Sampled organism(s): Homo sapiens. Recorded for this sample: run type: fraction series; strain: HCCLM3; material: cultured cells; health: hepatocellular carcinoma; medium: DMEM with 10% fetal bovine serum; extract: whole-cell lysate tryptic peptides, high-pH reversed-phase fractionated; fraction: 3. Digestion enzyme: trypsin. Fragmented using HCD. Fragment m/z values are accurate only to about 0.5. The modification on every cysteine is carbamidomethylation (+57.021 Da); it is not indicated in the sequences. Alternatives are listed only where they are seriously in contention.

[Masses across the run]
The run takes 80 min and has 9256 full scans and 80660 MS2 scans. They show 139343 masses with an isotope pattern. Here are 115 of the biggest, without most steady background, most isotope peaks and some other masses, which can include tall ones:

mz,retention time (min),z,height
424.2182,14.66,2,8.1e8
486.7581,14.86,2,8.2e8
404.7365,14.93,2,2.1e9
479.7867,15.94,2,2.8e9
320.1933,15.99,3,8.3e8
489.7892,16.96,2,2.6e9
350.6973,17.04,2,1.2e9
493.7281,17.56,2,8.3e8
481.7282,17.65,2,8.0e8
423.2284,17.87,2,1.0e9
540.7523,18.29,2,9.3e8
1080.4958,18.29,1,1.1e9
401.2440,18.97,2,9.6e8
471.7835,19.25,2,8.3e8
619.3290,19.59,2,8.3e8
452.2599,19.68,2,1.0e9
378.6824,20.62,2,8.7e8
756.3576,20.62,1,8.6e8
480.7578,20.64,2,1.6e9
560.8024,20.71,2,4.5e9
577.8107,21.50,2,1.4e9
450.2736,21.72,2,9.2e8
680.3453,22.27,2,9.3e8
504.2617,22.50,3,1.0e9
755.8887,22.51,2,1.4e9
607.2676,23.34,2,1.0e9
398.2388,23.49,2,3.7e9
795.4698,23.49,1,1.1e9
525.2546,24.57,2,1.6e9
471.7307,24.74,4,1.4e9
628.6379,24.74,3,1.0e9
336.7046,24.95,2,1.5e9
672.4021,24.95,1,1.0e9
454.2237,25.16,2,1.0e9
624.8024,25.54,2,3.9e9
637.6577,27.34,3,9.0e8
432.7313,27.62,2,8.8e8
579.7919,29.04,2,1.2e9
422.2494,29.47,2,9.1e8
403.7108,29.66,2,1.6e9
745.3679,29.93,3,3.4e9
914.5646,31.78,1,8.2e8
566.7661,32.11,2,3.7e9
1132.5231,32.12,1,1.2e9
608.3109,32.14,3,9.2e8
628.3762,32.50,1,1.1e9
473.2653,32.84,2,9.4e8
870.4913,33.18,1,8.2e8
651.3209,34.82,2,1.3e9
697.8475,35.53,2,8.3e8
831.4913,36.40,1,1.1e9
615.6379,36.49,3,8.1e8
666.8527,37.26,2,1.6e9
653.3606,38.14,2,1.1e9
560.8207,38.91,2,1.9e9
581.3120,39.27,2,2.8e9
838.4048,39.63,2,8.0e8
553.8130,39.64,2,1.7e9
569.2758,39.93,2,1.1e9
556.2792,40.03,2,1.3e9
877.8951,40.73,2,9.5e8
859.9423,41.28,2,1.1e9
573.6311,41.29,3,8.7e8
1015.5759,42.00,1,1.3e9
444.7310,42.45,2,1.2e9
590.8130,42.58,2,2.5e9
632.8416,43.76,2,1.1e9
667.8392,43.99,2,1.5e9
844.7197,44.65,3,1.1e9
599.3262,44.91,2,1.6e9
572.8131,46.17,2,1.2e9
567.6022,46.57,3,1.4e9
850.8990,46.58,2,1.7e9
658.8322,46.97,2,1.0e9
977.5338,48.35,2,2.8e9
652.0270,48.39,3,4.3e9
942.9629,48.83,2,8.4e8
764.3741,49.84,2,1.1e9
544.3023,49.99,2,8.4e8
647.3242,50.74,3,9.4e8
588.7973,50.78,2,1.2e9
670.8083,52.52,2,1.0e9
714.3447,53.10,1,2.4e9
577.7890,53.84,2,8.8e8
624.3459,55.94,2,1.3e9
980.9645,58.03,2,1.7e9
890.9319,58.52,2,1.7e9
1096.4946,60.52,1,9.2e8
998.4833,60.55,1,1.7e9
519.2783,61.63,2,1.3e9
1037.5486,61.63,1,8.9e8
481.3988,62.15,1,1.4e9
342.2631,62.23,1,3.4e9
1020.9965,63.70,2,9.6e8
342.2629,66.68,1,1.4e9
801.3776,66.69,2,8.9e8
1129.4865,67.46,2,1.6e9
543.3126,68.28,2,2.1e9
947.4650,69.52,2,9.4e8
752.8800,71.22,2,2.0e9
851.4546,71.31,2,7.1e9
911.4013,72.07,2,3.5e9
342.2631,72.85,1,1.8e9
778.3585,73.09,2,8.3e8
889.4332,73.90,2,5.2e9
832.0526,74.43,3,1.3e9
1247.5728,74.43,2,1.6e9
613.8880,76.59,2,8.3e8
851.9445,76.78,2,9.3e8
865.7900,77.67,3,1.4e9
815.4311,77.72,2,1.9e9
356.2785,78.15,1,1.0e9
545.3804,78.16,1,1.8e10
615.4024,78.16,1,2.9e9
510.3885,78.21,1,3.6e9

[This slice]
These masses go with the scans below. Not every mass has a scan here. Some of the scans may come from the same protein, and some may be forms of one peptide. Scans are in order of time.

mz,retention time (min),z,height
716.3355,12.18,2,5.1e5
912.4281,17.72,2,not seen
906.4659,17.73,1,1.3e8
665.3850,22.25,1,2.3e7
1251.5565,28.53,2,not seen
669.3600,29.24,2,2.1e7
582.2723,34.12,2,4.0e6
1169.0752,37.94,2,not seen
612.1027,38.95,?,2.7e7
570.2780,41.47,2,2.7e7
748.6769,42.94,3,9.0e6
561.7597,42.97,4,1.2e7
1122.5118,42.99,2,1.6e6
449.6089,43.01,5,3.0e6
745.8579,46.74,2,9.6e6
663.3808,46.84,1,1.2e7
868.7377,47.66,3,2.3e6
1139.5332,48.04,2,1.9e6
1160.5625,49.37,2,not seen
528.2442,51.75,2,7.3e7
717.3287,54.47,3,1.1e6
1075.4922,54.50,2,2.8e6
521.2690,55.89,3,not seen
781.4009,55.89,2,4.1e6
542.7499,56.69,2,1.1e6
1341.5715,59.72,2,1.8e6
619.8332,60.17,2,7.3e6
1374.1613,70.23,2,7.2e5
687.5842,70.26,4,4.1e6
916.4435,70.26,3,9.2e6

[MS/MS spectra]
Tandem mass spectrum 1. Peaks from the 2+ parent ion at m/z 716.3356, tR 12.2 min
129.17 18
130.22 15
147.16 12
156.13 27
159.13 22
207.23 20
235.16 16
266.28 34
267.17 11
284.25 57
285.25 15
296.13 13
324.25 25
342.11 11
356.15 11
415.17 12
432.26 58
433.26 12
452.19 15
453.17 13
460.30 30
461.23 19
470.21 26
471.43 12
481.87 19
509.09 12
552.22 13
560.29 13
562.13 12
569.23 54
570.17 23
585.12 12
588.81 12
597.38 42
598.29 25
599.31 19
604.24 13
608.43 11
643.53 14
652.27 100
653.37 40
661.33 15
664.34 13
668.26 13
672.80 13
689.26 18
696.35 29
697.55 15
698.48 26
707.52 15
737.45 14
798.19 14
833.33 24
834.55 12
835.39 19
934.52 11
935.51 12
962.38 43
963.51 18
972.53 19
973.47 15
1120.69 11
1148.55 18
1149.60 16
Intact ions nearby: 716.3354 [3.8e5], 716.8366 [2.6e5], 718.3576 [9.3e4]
What each peak is:
- 432.26: a4
- 284.25: y2
- 962.38: b8
- 597.38: b5
- 266.28: y2-H2O
- 460.30: b4
- 696.35: b6
- 470.21: y3
- 833.33: b7
- 159.13: W immonium
- 835.39: y6
- 972.53: y7
- 129.17: y1-H2O
- 963.51: b8 M+1
- 1148.55: b9
- 1149.60: b9 M+1
- 697.55: b6 M+1
- 707.52: parent-H2O++
- 452.19: y3-H2O
- 147.16: y1
Proposed sequence: (-17.03)-QNPHHVHEWHK
Assignment confidence: 99%
From: Pre-mRNA-splicing factor SYF1 (XAB2, Q9HCS7)

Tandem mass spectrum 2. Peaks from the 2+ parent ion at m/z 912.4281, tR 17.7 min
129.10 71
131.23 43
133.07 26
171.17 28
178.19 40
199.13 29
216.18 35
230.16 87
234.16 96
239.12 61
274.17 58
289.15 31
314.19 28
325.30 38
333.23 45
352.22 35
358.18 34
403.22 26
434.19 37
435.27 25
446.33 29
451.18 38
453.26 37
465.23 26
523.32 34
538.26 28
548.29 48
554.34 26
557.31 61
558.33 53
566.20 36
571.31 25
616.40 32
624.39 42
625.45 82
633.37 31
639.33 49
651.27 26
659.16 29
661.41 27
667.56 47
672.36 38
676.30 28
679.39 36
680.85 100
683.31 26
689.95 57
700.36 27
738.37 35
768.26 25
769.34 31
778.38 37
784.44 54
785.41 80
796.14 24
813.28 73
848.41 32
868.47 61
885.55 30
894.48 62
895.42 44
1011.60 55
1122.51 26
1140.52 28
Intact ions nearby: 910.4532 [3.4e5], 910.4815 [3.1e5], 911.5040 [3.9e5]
What each peak is:
- 234.16: y2
- 785.41: y7
- 813.28: b6
- 129.10: y1-H2O
- 274.17: b2
- 1011.60: y9
- 333.23: y3
- 434.19: b3
- 446.33: y4
- 659.16: b5-NH3
- 676.30: b5
- 1140.52: b9
- 1122.51: b9-H2O
- 796.14: b13++ or b6-NH3
Proposed sequence: LCCQNHPETHTLVSK
Assignment confidence: 99%
From: NFX1-type zinc finger-containing protein 1 (ZNFX1, Q9P2E3)

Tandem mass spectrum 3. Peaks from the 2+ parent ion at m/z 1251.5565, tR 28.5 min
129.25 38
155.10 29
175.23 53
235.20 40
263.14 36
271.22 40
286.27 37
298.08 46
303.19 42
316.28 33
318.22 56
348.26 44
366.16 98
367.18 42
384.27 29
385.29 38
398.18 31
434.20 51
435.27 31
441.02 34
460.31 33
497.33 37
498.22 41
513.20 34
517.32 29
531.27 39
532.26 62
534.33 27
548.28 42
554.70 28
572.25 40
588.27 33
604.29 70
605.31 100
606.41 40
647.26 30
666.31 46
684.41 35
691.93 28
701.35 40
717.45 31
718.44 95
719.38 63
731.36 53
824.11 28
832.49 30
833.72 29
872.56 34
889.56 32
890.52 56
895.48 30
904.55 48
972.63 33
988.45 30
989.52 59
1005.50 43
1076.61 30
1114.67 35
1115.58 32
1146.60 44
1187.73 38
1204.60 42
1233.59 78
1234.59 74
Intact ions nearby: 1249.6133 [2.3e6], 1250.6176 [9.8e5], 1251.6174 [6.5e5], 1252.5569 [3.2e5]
What each peak is:
- 366.16: b3
- 718.44: y5
- 532.26: y4
- 731.36: y12++
- 175.23: y1
- 904.55: y7
- 666.31: b6-H2O
- 1005.50: y8
- 1204.60: y10
- 303.19: y2
- 684.41: b6
- 1076.61: y9
Proposed sequence: LDHCGTGTAAGQEQATGEWQTQR
Assignment confidence: 99%
From: NFX1-type zinc finger-containing protein 1 (ZNFX1, Q9P2E3)

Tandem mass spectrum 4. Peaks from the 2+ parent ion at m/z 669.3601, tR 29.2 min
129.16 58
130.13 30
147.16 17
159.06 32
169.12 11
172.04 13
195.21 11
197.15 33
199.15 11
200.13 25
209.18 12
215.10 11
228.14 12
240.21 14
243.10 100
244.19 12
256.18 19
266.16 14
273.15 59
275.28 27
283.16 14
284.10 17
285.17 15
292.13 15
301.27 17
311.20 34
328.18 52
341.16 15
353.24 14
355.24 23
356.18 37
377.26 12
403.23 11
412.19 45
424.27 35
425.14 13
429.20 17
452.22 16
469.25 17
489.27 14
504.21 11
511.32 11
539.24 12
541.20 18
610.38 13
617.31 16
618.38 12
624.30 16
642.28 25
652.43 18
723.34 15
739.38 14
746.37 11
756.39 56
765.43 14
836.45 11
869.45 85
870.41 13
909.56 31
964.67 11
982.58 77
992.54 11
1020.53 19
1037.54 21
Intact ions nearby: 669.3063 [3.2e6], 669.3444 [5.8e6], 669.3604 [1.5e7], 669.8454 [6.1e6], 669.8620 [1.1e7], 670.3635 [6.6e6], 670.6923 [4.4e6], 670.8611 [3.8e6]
What each peak is:
- 243.10: b3
- 869.45: y8
- 982.58: y9
- 129.16: b2
- 756.39: y7
- 328.18: a4
- 412.19: y4
- 356.18: b4
- 642.28: y6
- 200.13: y2-H2O
- 355.24: y3
- 541.20: y5
- 147.16: y1
- 469.25: b5
- 624.30: y6-H2O
- 452.22: b5-NH3
- 739.38: y7-NH3
- 870.41: y8 M+1
- 215.10: a3
Proposed sequence: AGNILLNTEGHAK
Assignment confidence: 99%
From: Serine/threonine-protein kinase 3 (STK3, Q13188) (or a close relative)

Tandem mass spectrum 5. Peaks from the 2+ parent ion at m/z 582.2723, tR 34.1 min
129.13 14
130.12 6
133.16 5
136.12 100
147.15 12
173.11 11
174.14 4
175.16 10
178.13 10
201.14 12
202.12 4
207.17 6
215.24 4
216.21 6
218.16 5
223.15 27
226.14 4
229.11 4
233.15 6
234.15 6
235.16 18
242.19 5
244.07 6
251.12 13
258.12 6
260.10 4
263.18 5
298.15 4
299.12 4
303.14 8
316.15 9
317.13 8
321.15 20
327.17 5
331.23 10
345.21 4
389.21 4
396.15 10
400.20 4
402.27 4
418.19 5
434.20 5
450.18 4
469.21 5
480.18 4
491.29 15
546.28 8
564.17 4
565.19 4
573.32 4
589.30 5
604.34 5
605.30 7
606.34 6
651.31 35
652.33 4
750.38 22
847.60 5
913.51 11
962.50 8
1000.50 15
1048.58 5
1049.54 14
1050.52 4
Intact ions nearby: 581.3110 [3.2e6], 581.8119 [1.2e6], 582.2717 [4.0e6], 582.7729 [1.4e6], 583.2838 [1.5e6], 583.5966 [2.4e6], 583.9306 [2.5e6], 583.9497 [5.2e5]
What each peak is:
- 651.31: y6
- 223.15: a2
- 750.38: y7
- 321.15: y3
- 1000.50: y9
- 491.29: y5
- 129.13: y1-H2O
- 251.12: b2
- 147.15: y1
- 913.51: y8
- 396.15: b3-H2O
- 303.14: y3-H2O
- 233.15: b2-H2O
- 216.21: y2-H2O
- 434.20: y4
- 652.33: y6 M+1
- 573.32: parent-H2O++
Proposed sequence: YSYVCGISSK
Assignment confidence: 99%
From: GMP synthase [glutamine-hydrolyzing] (GMPS, P49915)

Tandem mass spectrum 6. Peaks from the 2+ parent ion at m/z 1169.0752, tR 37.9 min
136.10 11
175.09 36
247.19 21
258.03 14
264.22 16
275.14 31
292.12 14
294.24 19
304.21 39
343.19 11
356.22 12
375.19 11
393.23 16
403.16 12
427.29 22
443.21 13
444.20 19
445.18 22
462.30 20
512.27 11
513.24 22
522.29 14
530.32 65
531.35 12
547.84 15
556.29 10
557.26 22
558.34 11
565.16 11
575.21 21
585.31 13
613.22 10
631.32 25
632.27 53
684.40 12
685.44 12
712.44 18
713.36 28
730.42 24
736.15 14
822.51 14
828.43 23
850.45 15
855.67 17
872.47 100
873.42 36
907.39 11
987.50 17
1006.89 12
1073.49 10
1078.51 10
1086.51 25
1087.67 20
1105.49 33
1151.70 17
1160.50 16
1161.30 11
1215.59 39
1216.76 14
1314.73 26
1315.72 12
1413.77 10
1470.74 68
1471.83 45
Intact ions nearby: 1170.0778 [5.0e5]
What each peak is:
- 872.47: y8
- 1470.74: y14
- 530.32: y4
- 1471.83: y14 M+1
- 1215.59: y11
- 304.21: y2
- 175.09: y1
- 873.42: y8 M+1
- 1105.49: y20++ or b10-NH3
- 275.14: b2-NH3
- 713.36: b6-NH3 or y6-NH3
- 1314.73: y12
- 631.32: y5
- 1086.51: y10
- 730.42: y6 or b6
- 513.24: y4-NH3
- 575.21: b5-H2O
- 462.30: b4-H2O
- 1087.67: y10 M+1
- 712.44: b6-H2O or y6-H2O
- 987.50: y9
- 393.23: b3
- 264.22: a2
- 850.45: b7-NH3
- 1216.76: y11 M+1
- 736.15: y14++
- 292.12: b2
- 531.35: y4 M+1
- 1315.72: y12 M+1
- 375.19: b3-H2O
- 512.27: y4-H2O
- 136.10: Y immonium
- 907.39: b8-NH3
- 1413.77: y13
- 613.22: y5-H2O
Proposed sequence: QYTSIHHGVVEVDAAVTPEER
Assignment confidence: 99%
From: Amyloid-beta precursor protein (APP, P05067)

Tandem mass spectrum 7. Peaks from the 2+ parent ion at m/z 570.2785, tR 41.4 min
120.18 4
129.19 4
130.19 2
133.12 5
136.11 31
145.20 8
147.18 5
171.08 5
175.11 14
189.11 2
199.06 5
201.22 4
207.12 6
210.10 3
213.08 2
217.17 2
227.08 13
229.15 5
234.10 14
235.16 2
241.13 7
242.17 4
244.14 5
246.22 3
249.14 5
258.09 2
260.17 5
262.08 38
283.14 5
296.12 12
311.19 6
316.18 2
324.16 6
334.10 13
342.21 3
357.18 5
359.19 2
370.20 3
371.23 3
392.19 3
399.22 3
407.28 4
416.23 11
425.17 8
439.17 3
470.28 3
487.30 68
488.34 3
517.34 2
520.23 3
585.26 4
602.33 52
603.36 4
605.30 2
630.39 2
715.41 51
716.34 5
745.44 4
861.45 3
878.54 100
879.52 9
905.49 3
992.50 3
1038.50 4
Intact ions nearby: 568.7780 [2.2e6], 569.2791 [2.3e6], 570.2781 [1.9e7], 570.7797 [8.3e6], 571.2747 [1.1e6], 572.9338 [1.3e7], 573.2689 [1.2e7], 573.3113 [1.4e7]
What each peak is:
- 878.54: b7
- 602.33: b5
- 715.41: b6
- 262.08: y2
- 136.11: Y immonium
- 175.11: y1
- 296.12: b3-H2O
- 879.52: b7 M+1
- 199.06: b2-H2O
- 244.14: y2-H2O
- 716.34: b6 M+1
- 585.26: b5-NH3
- 407.28: y3-H2O
- 603.36: b5 M+1
- 905.49: y7-H2O
- 520.23: y4-H2O
- 992.50: y8-H2O
- 861.45: b7-NH3
- 189.11: a2
- 217.17: b2
Proposed sequence: ESPKCLYSR
Assignment confidence: 45%
Other possibilities: something else - 55%
From: Putative uncharacterized protein PRO0628 (PRO0628, Q9UI54), if the peptide is right

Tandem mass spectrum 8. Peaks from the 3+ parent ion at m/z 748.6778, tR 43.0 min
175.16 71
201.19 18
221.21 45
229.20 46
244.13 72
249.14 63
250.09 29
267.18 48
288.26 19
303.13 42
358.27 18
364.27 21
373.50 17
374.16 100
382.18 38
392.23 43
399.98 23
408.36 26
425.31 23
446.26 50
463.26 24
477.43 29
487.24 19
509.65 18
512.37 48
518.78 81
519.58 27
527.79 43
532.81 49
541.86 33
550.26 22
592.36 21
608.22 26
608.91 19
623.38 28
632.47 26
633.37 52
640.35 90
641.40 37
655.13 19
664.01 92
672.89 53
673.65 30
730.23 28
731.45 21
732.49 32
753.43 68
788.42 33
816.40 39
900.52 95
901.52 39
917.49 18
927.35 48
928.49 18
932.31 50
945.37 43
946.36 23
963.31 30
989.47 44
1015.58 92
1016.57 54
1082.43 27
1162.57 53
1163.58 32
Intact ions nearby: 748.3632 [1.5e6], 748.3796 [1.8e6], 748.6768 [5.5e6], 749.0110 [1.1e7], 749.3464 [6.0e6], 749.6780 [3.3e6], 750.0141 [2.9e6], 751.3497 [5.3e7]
What each peak is:
- 900.52: y7
- 1015.58: y8
- 640.35: y5
- 175.16: y1
- 753.43: y6
- 249.14: b2-H2O
- 1016.57: y8 M+1
- 672.89: b10++
- 1162.57: y9
- 932.31: y14++
- 512.37: y4
- 927.35: b7-H2O
- 267.18: b2
- 989.47: y15++
- 945.37: b7
- 816.40: b6
- 901.52: y7 M+1
- 382.18: b3
- 641.40: y5 M+1
- 541.86: b8++
- 1163.58: y9 M+1
- 623.38: y5-NH3
- 1082.43: b8
- 425.31: y3
- 946.36: b7 M+1
- 288.26: y2
- 928.49: b7-H2O M+1
Proposed sequence: EHDYRDEHFDFIQSHIR
Assignment confidence: 99%
From: Cytoplasmic dynein 1 light intermediate chain 1 (DYNC1LI1, Q9Y6G9)

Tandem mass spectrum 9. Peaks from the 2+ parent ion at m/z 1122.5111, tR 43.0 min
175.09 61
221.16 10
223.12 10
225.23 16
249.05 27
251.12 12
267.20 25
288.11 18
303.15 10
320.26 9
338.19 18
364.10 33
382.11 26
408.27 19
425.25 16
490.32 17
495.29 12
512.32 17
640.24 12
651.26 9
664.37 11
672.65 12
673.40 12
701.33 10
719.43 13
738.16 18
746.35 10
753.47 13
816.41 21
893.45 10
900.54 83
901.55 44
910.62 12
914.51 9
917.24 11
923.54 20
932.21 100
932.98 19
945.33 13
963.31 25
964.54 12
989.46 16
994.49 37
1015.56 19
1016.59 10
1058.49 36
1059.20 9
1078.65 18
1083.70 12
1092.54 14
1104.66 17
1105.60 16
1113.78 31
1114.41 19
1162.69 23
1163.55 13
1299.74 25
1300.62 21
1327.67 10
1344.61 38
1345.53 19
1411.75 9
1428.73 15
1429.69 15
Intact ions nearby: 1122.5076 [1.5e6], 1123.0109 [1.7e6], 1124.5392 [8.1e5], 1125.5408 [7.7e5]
Same neutral mass as scan 8, in a different charge state and at about the same time. Shared peaks include scan 8's y3, y4, y6, y7, y8, y9, y14++ and y15++.
What each peak is:
- 932.21: y14++
- 900.54: y7
- 175.09: y1
- 901.55: y7 M+1
- 1344.61: b10
- 1058.49: y16++
- 364.10: b3-H2O
- 1113.78: parent-H2O++
- 382.11: b3
- 267.20: b2
- 1299.74: y10
- 1162.69: y9
- 1300.62: y10 M+1
- 816.41: b6
- 1345.53: b10 M+1
- 1015.56: y8
- 408.27: y3-NH3
- 512.32: y4
- 425.25: y3
- 989.46: y15++
- 1429.69: y11 M+1
- 1428.73: y11
- 1163.55: y9 M+1
- 753.47: y6
- 945.33: b7
- 495.29: y4-NH3
- 910.62: b14++
- 673.40: a5
- 746.35: b11++
- 1016.59: y8 M+1
- 701.33: b5
- 1327.67: b10-NH3
- 1411.75: y11-NH3
Proposed sequence: EHDYRDEHFDFIQSHIR
Assignment confidence: 99%
From: Cytoplasmic dynein 1 light intermediate chain 1 (DYNC1LI1, Q9Y6G9)

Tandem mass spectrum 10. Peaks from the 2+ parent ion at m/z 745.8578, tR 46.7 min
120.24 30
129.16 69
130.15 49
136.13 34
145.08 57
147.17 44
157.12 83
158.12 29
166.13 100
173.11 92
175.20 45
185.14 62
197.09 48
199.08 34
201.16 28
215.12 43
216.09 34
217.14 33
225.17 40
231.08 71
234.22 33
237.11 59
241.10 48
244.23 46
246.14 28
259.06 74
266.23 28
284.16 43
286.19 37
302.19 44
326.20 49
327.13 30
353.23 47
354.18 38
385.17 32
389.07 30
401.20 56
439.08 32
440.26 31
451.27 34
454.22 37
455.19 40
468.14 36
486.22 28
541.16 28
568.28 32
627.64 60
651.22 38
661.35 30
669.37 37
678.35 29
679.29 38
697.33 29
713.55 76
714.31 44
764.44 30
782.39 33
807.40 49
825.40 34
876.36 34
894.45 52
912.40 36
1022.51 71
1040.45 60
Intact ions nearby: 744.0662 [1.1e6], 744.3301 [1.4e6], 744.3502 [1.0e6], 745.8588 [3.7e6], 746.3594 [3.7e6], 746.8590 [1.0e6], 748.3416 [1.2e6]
What each peak is:
- 166.13: y1
- 259.06: b2
- 231.08: a2
- 1040.45: b9
- 237.11: y2
- 241.10: b2-H2O
- 455.19: b4-H2O
- 912.40: b8
- 825.40: b7
- 451.27: y4
- 120.24: F immonium
- 697.33: b6
Proposed sequence: EELTSHQSQLTAF
Assignment confidence: 99%
From: HEAT repeat-containing protein 1 (HEATR1, Q9H583)

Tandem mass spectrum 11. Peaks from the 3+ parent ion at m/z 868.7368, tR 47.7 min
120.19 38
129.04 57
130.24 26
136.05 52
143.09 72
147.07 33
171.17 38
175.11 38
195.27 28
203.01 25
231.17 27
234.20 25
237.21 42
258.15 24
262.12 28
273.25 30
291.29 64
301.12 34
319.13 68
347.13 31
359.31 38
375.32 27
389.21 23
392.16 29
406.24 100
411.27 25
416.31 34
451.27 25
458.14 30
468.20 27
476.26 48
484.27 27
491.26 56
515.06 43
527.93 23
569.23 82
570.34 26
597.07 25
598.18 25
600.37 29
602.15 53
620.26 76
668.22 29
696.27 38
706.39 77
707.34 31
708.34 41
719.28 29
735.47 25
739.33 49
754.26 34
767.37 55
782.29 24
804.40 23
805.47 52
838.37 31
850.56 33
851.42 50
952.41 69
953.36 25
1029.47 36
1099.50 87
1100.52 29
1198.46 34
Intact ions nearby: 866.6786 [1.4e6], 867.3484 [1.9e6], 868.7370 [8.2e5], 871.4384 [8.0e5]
What each peak is: none made
Proposed sequence: no reliable match

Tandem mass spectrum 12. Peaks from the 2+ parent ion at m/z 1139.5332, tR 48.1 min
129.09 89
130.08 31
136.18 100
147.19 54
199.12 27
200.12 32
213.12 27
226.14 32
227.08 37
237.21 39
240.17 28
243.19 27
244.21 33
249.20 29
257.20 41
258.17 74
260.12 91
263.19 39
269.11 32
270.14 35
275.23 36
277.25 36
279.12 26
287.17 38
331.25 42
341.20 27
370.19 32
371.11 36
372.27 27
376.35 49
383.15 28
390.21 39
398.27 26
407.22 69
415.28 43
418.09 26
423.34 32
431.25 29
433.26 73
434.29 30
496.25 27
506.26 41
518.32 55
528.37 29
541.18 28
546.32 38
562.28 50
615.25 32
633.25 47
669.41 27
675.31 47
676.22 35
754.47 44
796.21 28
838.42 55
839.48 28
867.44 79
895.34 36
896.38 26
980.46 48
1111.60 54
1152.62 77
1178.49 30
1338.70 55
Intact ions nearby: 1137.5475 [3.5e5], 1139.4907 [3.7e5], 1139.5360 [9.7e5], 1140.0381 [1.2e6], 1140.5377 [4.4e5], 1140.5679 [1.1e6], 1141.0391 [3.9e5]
What each peak is:
- 136.18: Y immonium
- 260.12: b2
- 129.09: y1-H2O
- 433.26: y4
- 838.42: y7
- 147.19: y1
- 562.28: y5
- 376.35: y3
- 675.31: y6
- 257.20: y2-H2O
- 546.32: b5
- 275.23: y2
- 370.19: b3-H2O
- 1178.49: b10
- 434.29: y4 M+1
- 431.25: a4
- 528.37: b5-H2O
- 839.48: y7 M+1
- 243.19: b2-NH3
Proposed sequence: KMQASPEYQDYVYLEGTQK
Assignment confidence: 99%
From: Rho GTPase-activating protein 35 (ARHGAP35, Q9NRY4)

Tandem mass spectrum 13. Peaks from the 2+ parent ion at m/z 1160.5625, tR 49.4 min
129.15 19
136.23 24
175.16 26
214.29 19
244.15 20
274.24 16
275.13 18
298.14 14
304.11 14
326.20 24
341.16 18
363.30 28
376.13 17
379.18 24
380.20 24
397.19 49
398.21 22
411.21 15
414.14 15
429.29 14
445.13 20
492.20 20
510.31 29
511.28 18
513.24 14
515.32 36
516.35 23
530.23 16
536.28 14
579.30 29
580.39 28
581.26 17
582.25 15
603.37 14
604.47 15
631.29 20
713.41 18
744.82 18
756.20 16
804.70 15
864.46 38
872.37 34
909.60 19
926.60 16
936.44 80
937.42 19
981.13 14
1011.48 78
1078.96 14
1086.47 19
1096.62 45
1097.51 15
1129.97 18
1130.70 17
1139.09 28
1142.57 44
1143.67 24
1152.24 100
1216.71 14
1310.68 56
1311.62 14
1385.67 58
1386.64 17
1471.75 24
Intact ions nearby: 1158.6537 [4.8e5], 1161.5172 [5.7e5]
Compared with scan 6, the neutral mass is about 17.03 Da lighter. The peaks in common include scan 6's y1, y2, y4, y5, y8 and y10. Moved by the same mass: that scan's b2 to 275.13, b3 to 376.13.
What each peak is:
- 872.37: y8
- 175.16: y1
- 136.23: Y immonium
- 631.29: y5
- 445.13: b4-H2O
- 1086.47: y10
- 713.41: b6
- 275.13: b2
- 376.13: b3
- 530.23: y4
- 804.70: y15++
- 513.24: y4-NH3
- 304.11: y2
- 1216.71: b11-H2O
Proposed sequence: (-17.03)-QYTSIHHGVVEVDAAVTPEER
Assignment confidence: 90%
From: Amyloid-beta precursor protein (APP, P05067)

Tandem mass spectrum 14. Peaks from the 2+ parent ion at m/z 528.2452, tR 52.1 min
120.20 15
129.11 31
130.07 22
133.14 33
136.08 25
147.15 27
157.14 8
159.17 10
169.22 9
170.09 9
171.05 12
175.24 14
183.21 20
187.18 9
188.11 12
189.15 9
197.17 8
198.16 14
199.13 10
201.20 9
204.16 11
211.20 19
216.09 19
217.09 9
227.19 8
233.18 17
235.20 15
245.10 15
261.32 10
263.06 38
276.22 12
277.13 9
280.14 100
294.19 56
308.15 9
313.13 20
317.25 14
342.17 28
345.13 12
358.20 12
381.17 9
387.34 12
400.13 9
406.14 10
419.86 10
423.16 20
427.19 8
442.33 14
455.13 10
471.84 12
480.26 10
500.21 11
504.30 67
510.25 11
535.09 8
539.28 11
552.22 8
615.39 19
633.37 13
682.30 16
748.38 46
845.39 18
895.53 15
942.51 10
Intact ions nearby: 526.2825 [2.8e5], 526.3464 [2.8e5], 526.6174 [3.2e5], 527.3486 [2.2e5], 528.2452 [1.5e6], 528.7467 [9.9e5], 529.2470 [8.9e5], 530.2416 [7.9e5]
What each peak is:
- 280.14: a2
- 504.30: y4
- 294.19: y2
- 748.38: y6
- 133.14: a1
- 129.11: y1-H2O
- 147.15: y1
- 423.16: b3
- 615.39: y5-H2O
- 895.53: y7
- 120.20: F immonium
- 317.25: y5++
- 633.37: y5
- 276.22: y2-H2O
- 308.15: b2
- 552.22: b4
Proposed sequence: CFDEPLFK
Assignment confidence: 99%
From: Endoplasmic reticulum aminopeptidase 2 (ERAP2, Q6P179)

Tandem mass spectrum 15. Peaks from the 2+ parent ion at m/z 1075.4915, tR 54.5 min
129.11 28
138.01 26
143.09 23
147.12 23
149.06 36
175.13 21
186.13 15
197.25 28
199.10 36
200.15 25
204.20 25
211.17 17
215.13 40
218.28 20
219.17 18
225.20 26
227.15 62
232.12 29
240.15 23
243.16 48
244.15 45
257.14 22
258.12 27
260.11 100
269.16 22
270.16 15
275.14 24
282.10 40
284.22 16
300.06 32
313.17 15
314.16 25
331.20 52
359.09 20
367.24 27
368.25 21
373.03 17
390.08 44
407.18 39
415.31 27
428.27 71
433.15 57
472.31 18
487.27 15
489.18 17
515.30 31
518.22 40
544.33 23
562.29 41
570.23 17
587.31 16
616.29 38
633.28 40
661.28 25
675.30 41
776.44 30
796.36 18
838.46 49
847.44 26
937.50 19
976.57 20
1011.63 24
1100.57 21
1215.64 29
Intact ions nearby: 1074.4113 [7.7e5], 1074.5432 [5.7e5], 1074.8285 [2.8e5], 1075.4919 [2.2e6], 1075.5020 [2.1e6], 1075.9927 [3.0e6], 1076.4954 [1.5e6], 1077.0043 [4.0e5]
Against scan 12, this peptide measures about 128.08 Da lighter. Shared peaks include scan 12's y1, y2, y4, y5, y6 and y7.
What each peak is:
- 260.11: b2
- 433.15: y4
- 331.20: b3
- 838.46: y7
- 243.16: b2-NH3
- 562.29: y5
- 675.30: y6
- 616.29: a6
- 515.30: b5
- 1215.64: y10
- 232.12: a2
- 129.11: y1-H2O
- 415.31: y4-H2O
- 258.12: y2-NH3
- 314.16: b3-NH3
- 275.14: y2
- 544.33: y5-H2O
- 147.12: y1
- 257.14: y2-H2O
- 1100.57: y9
- 937.50: y8
- 313.17: b3-H2O
- 487.27: a5
Proposed sequence: MQASPEYQDYVYLEGTQK
Assignment confidence: 99%
From: Rho GTPase-activating protein 35 (ARHGAP35, Q9NRY4)

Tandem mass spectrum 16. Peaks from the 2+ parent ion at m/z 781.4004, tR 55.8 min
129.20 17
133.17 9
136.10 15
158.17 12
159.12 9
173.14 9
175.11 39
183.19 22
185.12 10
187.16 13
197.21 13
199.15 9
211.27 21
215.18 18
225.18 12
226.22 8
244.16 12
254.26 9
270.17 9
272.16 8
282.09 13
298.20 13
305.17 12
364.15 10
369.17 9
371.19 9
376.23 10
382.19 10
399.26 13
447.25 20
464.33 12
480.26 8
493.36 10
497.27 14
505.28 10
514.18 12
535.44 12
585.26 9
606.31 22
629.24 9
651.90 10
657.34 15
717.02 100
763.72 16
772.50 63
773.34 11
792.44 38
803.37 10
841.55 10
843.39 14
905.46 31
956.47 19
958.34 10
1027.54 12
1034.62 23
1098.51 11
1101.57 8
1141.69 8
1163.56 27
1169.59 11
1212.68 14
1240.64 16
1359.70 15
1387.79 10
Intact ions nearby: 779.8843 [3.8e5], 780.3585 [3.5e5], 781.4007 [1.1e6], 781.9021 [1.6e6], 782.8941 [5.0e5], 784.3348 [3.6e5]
What each peak is:
- 717.02: y13++
- 772.50: parent-H2O++
- 175.11: y1
- 792.44: y8
- 905.46: y9
- 1163.56: y11
- 1034.62: y10
- 606.31: y6
- 447.25: y4-NH3
- 956.47: b8
- 215.18: a2
- 1240.64: b12
- 1359.70: a13
- 657.34: b5
- 1212.68: a12
- 399.26: b3
- 464.33: y4
- 225.18: b2-H2O
- 535.44: y5
- 305.17: y2-NH3
- 1027.54: b9
- 1169.59: b11
- 1098.51: b10
- 1387.79: b13
- 382.19: b3-NH3
- 376.23: y3-NH3
- 371.19: a3
Proposed sequence: ELREELGEAAAAFR
Assignment confidence: 99%
From: U8 snoRNA-decapping enzyme (NUDT16, Q96DE0)

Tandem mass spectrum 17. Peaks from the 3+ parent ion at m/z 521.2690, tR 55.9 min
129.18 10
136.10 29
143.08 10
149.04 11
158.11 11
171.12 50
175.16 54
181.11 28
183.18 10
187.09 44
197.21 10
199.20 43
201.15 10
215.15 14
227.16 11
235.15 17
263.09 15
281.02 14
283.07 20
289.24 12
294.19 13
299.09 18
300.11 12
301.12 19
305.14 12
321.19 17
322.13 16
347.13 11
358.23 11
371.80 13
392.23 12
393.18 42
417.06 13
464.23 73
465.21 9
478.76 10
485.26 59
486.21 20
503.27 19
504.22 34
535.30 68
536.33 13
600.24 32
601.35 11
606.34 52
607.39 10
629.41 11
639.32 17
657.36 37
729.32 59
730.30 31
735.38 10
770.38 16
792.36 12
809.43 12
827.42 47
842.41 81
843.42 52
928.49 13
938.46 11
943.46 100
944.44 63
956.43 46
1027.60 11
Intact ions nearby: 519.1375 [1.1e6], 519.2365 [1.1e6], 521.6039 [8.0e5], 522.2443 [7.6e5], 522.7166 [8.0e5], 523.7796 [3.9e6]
The same neutral mass as scan 16, at another charge and at about the same time. The peaks in common include scan 16's b5, b8, b9, y1, y4, y5, y6 and y8.
What each peak is:
- 464.23: y4
- 535.30: y5
- 175.16: y1
- 606.34: y6
- 827.42: b7
- 956.43: b8
- 393.18: y3
- 657.36: b5
- 639.32: b5-H2O
- 770.38: b6
- 215.15: a2
- 536.33: y5 M+1
- 809.43: b7-H2O
- 305.14: y2-NH3
- 792.36: y8
- 938.46: b8-H2O
- 1027.60: b9
- 158.11: y1-NH3
- 197.21: y3++
- 735.38: y7
- 607.39: y6 M+1
- 478.76: b8++
- 465.21: y4 M+1
Proposed sequence: ELREELGEAAAAFR
Assignment confidence: 99%
From: U8 snoRNA-decapping enzyme (NUDT16, Q96DE0)

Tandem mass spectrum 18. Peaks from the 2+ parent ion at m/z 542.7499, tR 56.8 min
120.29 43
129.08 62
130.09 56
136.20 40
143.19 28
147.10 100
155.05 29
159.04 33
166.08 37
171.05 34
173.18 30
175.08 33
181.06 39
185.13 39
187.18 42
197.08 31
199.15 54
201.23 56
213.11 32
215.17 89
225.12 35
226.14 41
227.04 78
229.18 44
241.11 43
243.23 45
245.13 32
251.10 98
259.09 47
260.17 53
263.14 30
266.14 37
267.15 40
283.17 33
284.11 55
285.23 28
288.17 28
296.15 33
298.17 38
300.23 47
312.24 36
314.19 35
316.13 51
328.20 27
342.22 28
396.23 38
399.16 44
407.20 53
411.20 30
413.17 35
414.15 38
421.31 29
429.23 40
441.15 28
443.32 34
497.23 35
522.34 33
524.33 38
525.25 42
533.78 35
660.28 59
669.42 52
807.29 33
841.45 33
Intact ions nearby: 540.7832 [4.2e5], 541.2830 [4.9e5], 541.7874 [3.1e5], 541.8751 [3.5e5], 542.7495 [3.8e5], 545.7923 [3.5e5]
What each peak is:
- 147.10: y1
- 260.17: y2
- 407.20: y3
- 669.42: y5
- 120.29: F immonium
- 533.78: parent-H2O++
- 522.34: y4
- 841.45: y7
- 421.31: y7++
Proposed sequence: QDGDFDFLK
Assignment confidence: 99%
From: Serine/threonine-protein kinase 3 (STK3, Q13188)

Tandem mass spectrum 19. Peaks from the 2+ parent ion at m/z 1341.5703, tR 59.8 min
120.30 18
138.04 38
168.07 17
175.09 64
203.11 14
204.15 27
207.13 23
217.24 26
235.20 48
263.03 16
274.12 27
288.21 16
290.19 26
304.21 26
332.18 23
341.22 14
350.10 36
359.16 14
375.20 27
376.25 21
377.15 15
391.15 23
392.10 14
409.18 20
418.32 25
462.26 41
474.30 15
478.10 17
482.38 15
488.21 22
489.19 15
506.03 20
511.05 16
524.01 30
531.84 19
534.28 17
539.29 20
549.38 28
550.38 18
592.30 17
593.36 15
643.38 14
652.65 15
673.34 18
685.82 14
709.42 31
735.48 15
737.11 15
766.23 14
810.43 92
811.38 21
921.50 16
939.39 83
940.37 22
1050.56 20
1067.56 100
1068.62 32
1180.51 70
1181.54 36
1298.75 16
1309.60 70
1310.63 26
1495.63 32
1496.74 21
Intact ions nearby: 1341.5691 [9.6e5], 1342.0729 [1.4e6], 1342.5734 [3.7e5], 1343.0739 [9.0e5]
What each peak is:
- 1067.56: y9
- 810.43: y7
- 939.39: y8
- 1309.60: y11
- 1180.51: y10
- 175.09: y1
- 235.20: b2
- 462.26: y4
- 1181.54: y10 M+1
- 1068.62: y9 M+1
- 1495.63: y13
- 709.42: y6
- 549.38: y5
- 375.20: y3
- 1310.63: y11 M+1
- 217.24: b2-H2O
- 304.21: b3-H2O
- 207.13: a2
- 391.15: b4-H2O
- 940.37: y8 M+1
- 811.38: y7 M+1
- 1496.74: y13 M+1
- 409.18: b4
- 921.50: y8-H2O
- 288.21: y2
Proposed sequence: FSSSDFSDLSNGEELQETCSSSLR
Assignment confidence: 99%
From: Nuclear autoantigen Sp-100 (SP100, P23497)

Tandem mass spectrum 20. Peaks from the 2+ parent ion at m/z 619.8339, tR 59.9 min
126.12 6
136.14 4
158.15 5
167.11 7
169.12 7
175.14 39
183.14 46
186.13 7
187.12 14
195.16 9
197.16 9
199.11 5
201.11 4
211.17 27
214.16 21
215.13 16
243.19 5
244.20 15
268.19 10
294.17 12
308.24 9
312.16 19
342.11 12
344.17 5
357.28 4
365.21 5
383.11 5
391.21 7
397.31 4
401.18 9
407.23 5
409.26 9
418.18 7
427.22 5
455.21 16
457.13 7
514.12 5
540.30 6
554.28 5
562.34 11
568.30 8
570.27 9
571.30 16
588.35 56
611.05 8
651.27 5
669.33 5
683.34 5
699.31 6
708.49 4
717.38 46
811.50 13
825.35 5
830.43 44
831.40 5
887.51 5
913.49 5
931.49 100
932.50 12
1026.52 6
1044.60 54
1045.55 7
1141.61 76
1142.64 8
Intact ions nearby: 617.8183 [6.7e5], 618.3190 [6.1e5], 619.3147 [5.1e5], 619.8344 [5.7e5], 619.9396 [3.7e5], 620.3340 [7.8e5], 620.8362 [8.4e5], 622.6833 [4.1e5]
What each peak is:
- 931.49: b8-H2O
- 175.14: y1
- 214.16: b2
- 570.27: b5
- 197.16: b2-NH3
- 611.05: parent-H2O++
- 186.13: a2
- 699.31: b6
- 540.30: y4
- 669.33: y5
- 825.35: y6
- 158.15: y1-NH3
- 651.27: y5-H2O
- 397.31: b4-NH3
Proposed sequence: NVVTREHLDR
Assignment confidence: 85%
Other possibilities: TLEARERAHR - 10%
From: S-adenosylhomocysteine hydrolase-like protein 1 (AHCYL1, O43865) (or a close relative)

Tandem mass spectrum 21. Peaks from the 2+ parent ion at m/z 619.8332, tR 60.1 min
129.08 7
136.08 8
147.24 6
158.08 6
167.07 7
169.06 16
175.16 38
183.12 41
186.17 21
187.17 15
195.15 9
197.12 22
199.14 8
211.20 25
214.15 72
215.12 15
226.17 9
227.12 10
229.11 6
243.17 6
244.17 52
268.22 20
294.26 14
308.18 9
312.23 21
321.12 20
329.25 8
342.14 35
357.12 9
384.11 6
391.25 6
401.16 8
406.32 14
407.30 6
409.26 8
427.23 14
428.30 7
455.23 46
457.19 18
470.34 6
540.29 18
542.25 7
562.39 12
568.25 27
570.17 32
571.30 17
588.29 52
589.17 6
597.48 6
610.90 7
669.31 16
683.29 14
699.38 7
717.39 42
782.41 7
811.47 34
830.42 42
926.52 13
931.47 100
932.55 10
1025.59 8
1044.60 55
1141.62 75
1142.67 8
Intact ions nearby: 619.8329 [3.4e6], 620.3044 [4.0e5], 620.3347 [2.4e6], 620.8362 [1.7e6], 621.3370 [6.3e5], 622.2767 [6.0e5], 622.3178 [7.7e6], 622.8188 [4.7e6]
What each peak is:
- 214.15: b2
- 244.17: y2
- 811.47: y7
- 570.17: y10++
- 568.25: y5-NH3
- 197.12: b2-NH3
- 186.17: a2
- 406.32: y7++
- 926.52: y8
- 227.12: y2-NH3
- 357.12: y3
- 226.17: y2-H2O
- 1025.59: y9
- 129.08: y1-H2O
- 610.90: parent-H2O++
- 470.34: y4
- 147.24: y1
Proposed sequence: VNVDPEDLIPK
Assignment confidence: 90%
Other possibilities: NVVTREHLDR - 5%

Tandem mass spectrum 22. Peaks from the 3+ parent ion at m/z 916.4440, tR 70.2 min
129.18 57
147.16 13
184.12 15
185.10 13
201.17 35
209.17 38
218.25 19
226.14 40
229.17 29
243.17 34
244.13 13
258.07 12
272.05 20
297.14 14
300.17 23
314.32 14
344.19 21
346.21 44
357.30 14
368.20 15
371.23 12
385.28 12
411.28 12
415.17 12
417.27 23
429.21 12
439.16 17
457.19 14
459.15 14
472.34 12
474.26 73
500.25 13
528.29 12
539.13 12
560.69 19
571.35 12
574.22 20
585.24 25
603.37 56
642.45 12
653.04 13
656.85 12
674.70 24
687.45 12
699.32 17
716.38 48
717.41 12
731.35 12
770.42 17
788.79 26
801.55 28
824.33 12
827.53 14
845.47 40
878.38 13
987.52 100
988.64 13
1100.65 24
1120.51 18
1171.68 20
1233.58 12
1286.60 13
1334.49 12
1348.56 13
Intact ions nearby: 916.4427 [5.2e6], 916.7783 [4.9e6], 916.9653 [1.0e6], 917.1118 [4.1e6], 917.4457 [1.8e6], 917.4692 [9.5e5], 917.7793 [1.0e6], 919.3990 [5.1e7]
What each peak is:
- 987.52: y11
- 474.26: y6
- 129.18: y1-H2O
- 603.37: y7
- 716.38: y8
- 346.21: y4
- 845.47: y9
- 226.14: b2-NH3
- 209.17: y5++
- 201.17: y2-NH3
- 243.17: b2
- 788.79: b14++
- 1100.65: y12
- 417.27: y5
- 1171.68: y13
- 574.22: b5
- 218.25: y2
- 560.69: b10++
- 1120.51: b10
- 459.15: b4
- 1348.56: b12
- 1286.60: y14
- 147.16: y1
- 988.64: y11 M+1
- 824.33: b15++
- 731.35: b13++
- 1233.58: b11
- 717.41: y8 M+1
Proposed sequence: NKSEDSTKDDIDLDALAAEIEGAGAAK
Assignment confidence: 99%
From: Eukaryotic translation initiation factor 5B (EIF5B, O60841)

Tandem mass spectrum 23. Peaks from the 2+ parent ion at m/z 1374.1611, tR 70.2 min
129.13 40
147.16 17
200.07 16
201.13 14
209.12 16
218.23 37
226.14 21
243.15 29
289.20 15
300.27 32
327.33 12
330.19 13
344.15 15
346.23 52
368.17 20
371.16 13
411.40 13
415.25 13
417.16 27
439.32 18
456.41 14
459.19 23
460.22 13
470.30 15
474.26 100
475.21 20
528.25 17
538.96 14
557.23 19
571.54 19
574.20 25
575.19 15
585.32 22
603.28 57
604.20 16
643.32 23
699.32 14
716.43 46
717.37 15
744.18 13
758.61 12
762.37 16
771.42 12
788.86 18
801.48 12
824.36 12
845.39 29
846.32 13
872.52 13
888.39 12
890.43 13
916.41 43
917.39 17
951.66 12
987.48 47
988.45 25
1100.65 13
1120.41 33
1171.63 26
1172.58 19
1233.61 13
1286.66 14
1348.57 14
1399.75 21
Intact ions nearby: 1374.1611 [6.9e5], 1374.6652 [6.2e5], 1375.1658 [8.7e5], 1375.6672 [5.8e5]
The same neutral mass as scan 22, at another charge and at about the same time. The peaks in common include that scan's y6, y7, y8, y9, y11, y12, y13 and y14.
What each peak is:
- 474.26: y6
- 603.28: y7
- 346.23: y4
- 987.48: y11
- 716.43: y8
- 916.41: y10
- 129.13: y1-H2O
- 218.23: y2
- 1120.41: b10
- 845.39: y9
- 243.15: b2
- 417.16: y5
- 1171.63: y13
- 574.20: b5
- 643.32: b6-H2O
- 459.19: b4
- 585.32: y7-H2O
- 226.14: b2-NH3
- 1399.75: y15
- 475.21: y6 M+1
- 1172.58: y13 M+1
- 557.23: b5-NH3
- 788.86: b14++
- 147.16: y1
- 917.39: y10 M+1
- 762.37: b7
- 604.20: y7 M+1
- 200.07: y2-H2O
- 289.20: y3
- 717.37: y8 M+1
- 1286.66: y14
- 1348.57: b12
- 699.32: y8-NH3
- 1100.65: y12
- 846.32: y9 M+1
- 330.19: b3
- 1233.61: b11
- 890.43: b8
- 824.36: b15++
Proposed sequence: NKSEDSTKDDIDLDALAAEIEGAGAAK
Assignment confidence: 99%
From: Eukaryotic translation initiation factor 5B (EIF5B, O60841)

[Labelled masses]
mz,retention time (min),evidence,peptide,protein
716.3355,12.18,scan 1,(-17.03)-QNPHHVHEWHK,XAB2
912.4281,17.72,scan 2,LCCQNHPETHTLVSK,ZNFX1
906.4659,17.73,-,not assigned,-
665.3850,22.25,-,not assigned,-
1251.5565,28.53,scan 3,LDHCGTGTAAGQEQATGEWQTQR,ZNFX1
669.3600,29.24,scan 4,AGNILLNTEGHAK,STK3 (or a close relative)
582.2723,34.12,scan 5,YSYVCGISSK,GMPS
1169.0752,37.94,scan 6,QYTSIHHGVVEVDAAVTPEER,APP
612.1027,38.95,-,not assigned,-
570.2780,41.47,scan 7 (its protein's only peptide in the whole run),ESPKCLYSR (only a guess),"PRO0628, if the peptide is right (rests on one peptide)"
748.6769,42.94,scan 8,EHDYRDEHFDFIQSHIR,DYNC1LI1
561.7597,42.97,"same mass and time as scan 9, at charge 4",EHDYRDEHFDFIQSHIR,DYNC1LI1
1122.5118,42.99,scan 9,EHDYRDEHFDFIQSHIR,DYNC1LI1
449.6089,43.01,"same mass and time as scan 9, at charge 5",EHDYRDEHFDFIQSHIR,DYNC1LI1
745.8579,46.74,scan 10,EELTSHQSQLTAF,HEATR1
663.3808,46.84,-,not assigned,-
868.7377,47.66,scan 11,not assigned,-
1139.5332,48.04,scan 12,KMQASPEYQDYVYLEGTQK,ARHGAP35
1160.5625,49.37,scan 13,(-17.03)-QYTSIHHGVVEVDAAVTPEER,APP
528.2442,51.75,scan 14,CFDEPLFK,ERAP2
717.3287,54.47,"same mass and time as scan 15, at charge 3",MQASPEYQDYVYLEGTQK,ARHGAP35
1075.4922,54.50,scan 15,MQASPEYQDYVYLEGTQK,ARHGAP35
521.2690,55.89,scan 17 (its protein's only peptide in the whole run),ELREELGEAAAAFR,NUDT16 (rests on one peptide)
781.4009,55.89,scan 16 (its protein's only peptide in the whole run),ELREELGEAAAAFR,NUDT16 (rests on one peptide)
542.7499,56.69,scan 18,QDGDFDFLK,STK3
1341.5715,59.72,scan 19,FSSSDFSDLSNGEELQETCSSSLR,SP100
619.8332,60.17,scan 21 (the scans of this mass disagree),VNVDPEDLIPK,-
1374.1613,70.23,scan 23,NKSEDSTKDDIDLDALAAEIEGAGAAK,EIF5B
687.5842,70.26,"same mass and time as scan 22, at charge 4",NKSEDSTKDDIDLDALAAEIEGAGAAK,EIF5B
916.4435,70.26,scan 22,NKSEDSTKDDIDLDALAAEIEGAGAAK,EIF5B

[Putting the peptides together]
- Scans 2 and 3: 2 peptides of NFX1-type zinc finger-containing protein 1 (ZNFX1, Q9P2E3). These scans cover residues 869-891 and 1262-1276 of its 1918 residues.
- Scans 4 and 18: 2 peptides of Serine/threonine-protein kinase 3 (STK3, Q13188). These scans cover residues 149-161 and 433-441 of its 491 residues. 1 of the peptides could also come from a close relative.
- Scans 12 and 15: 2 peptides of Rho GTPase-activating protein 35 (ARHGAP35, Q9NRY4). These scans cover residues 298-316 of its 1499 residues.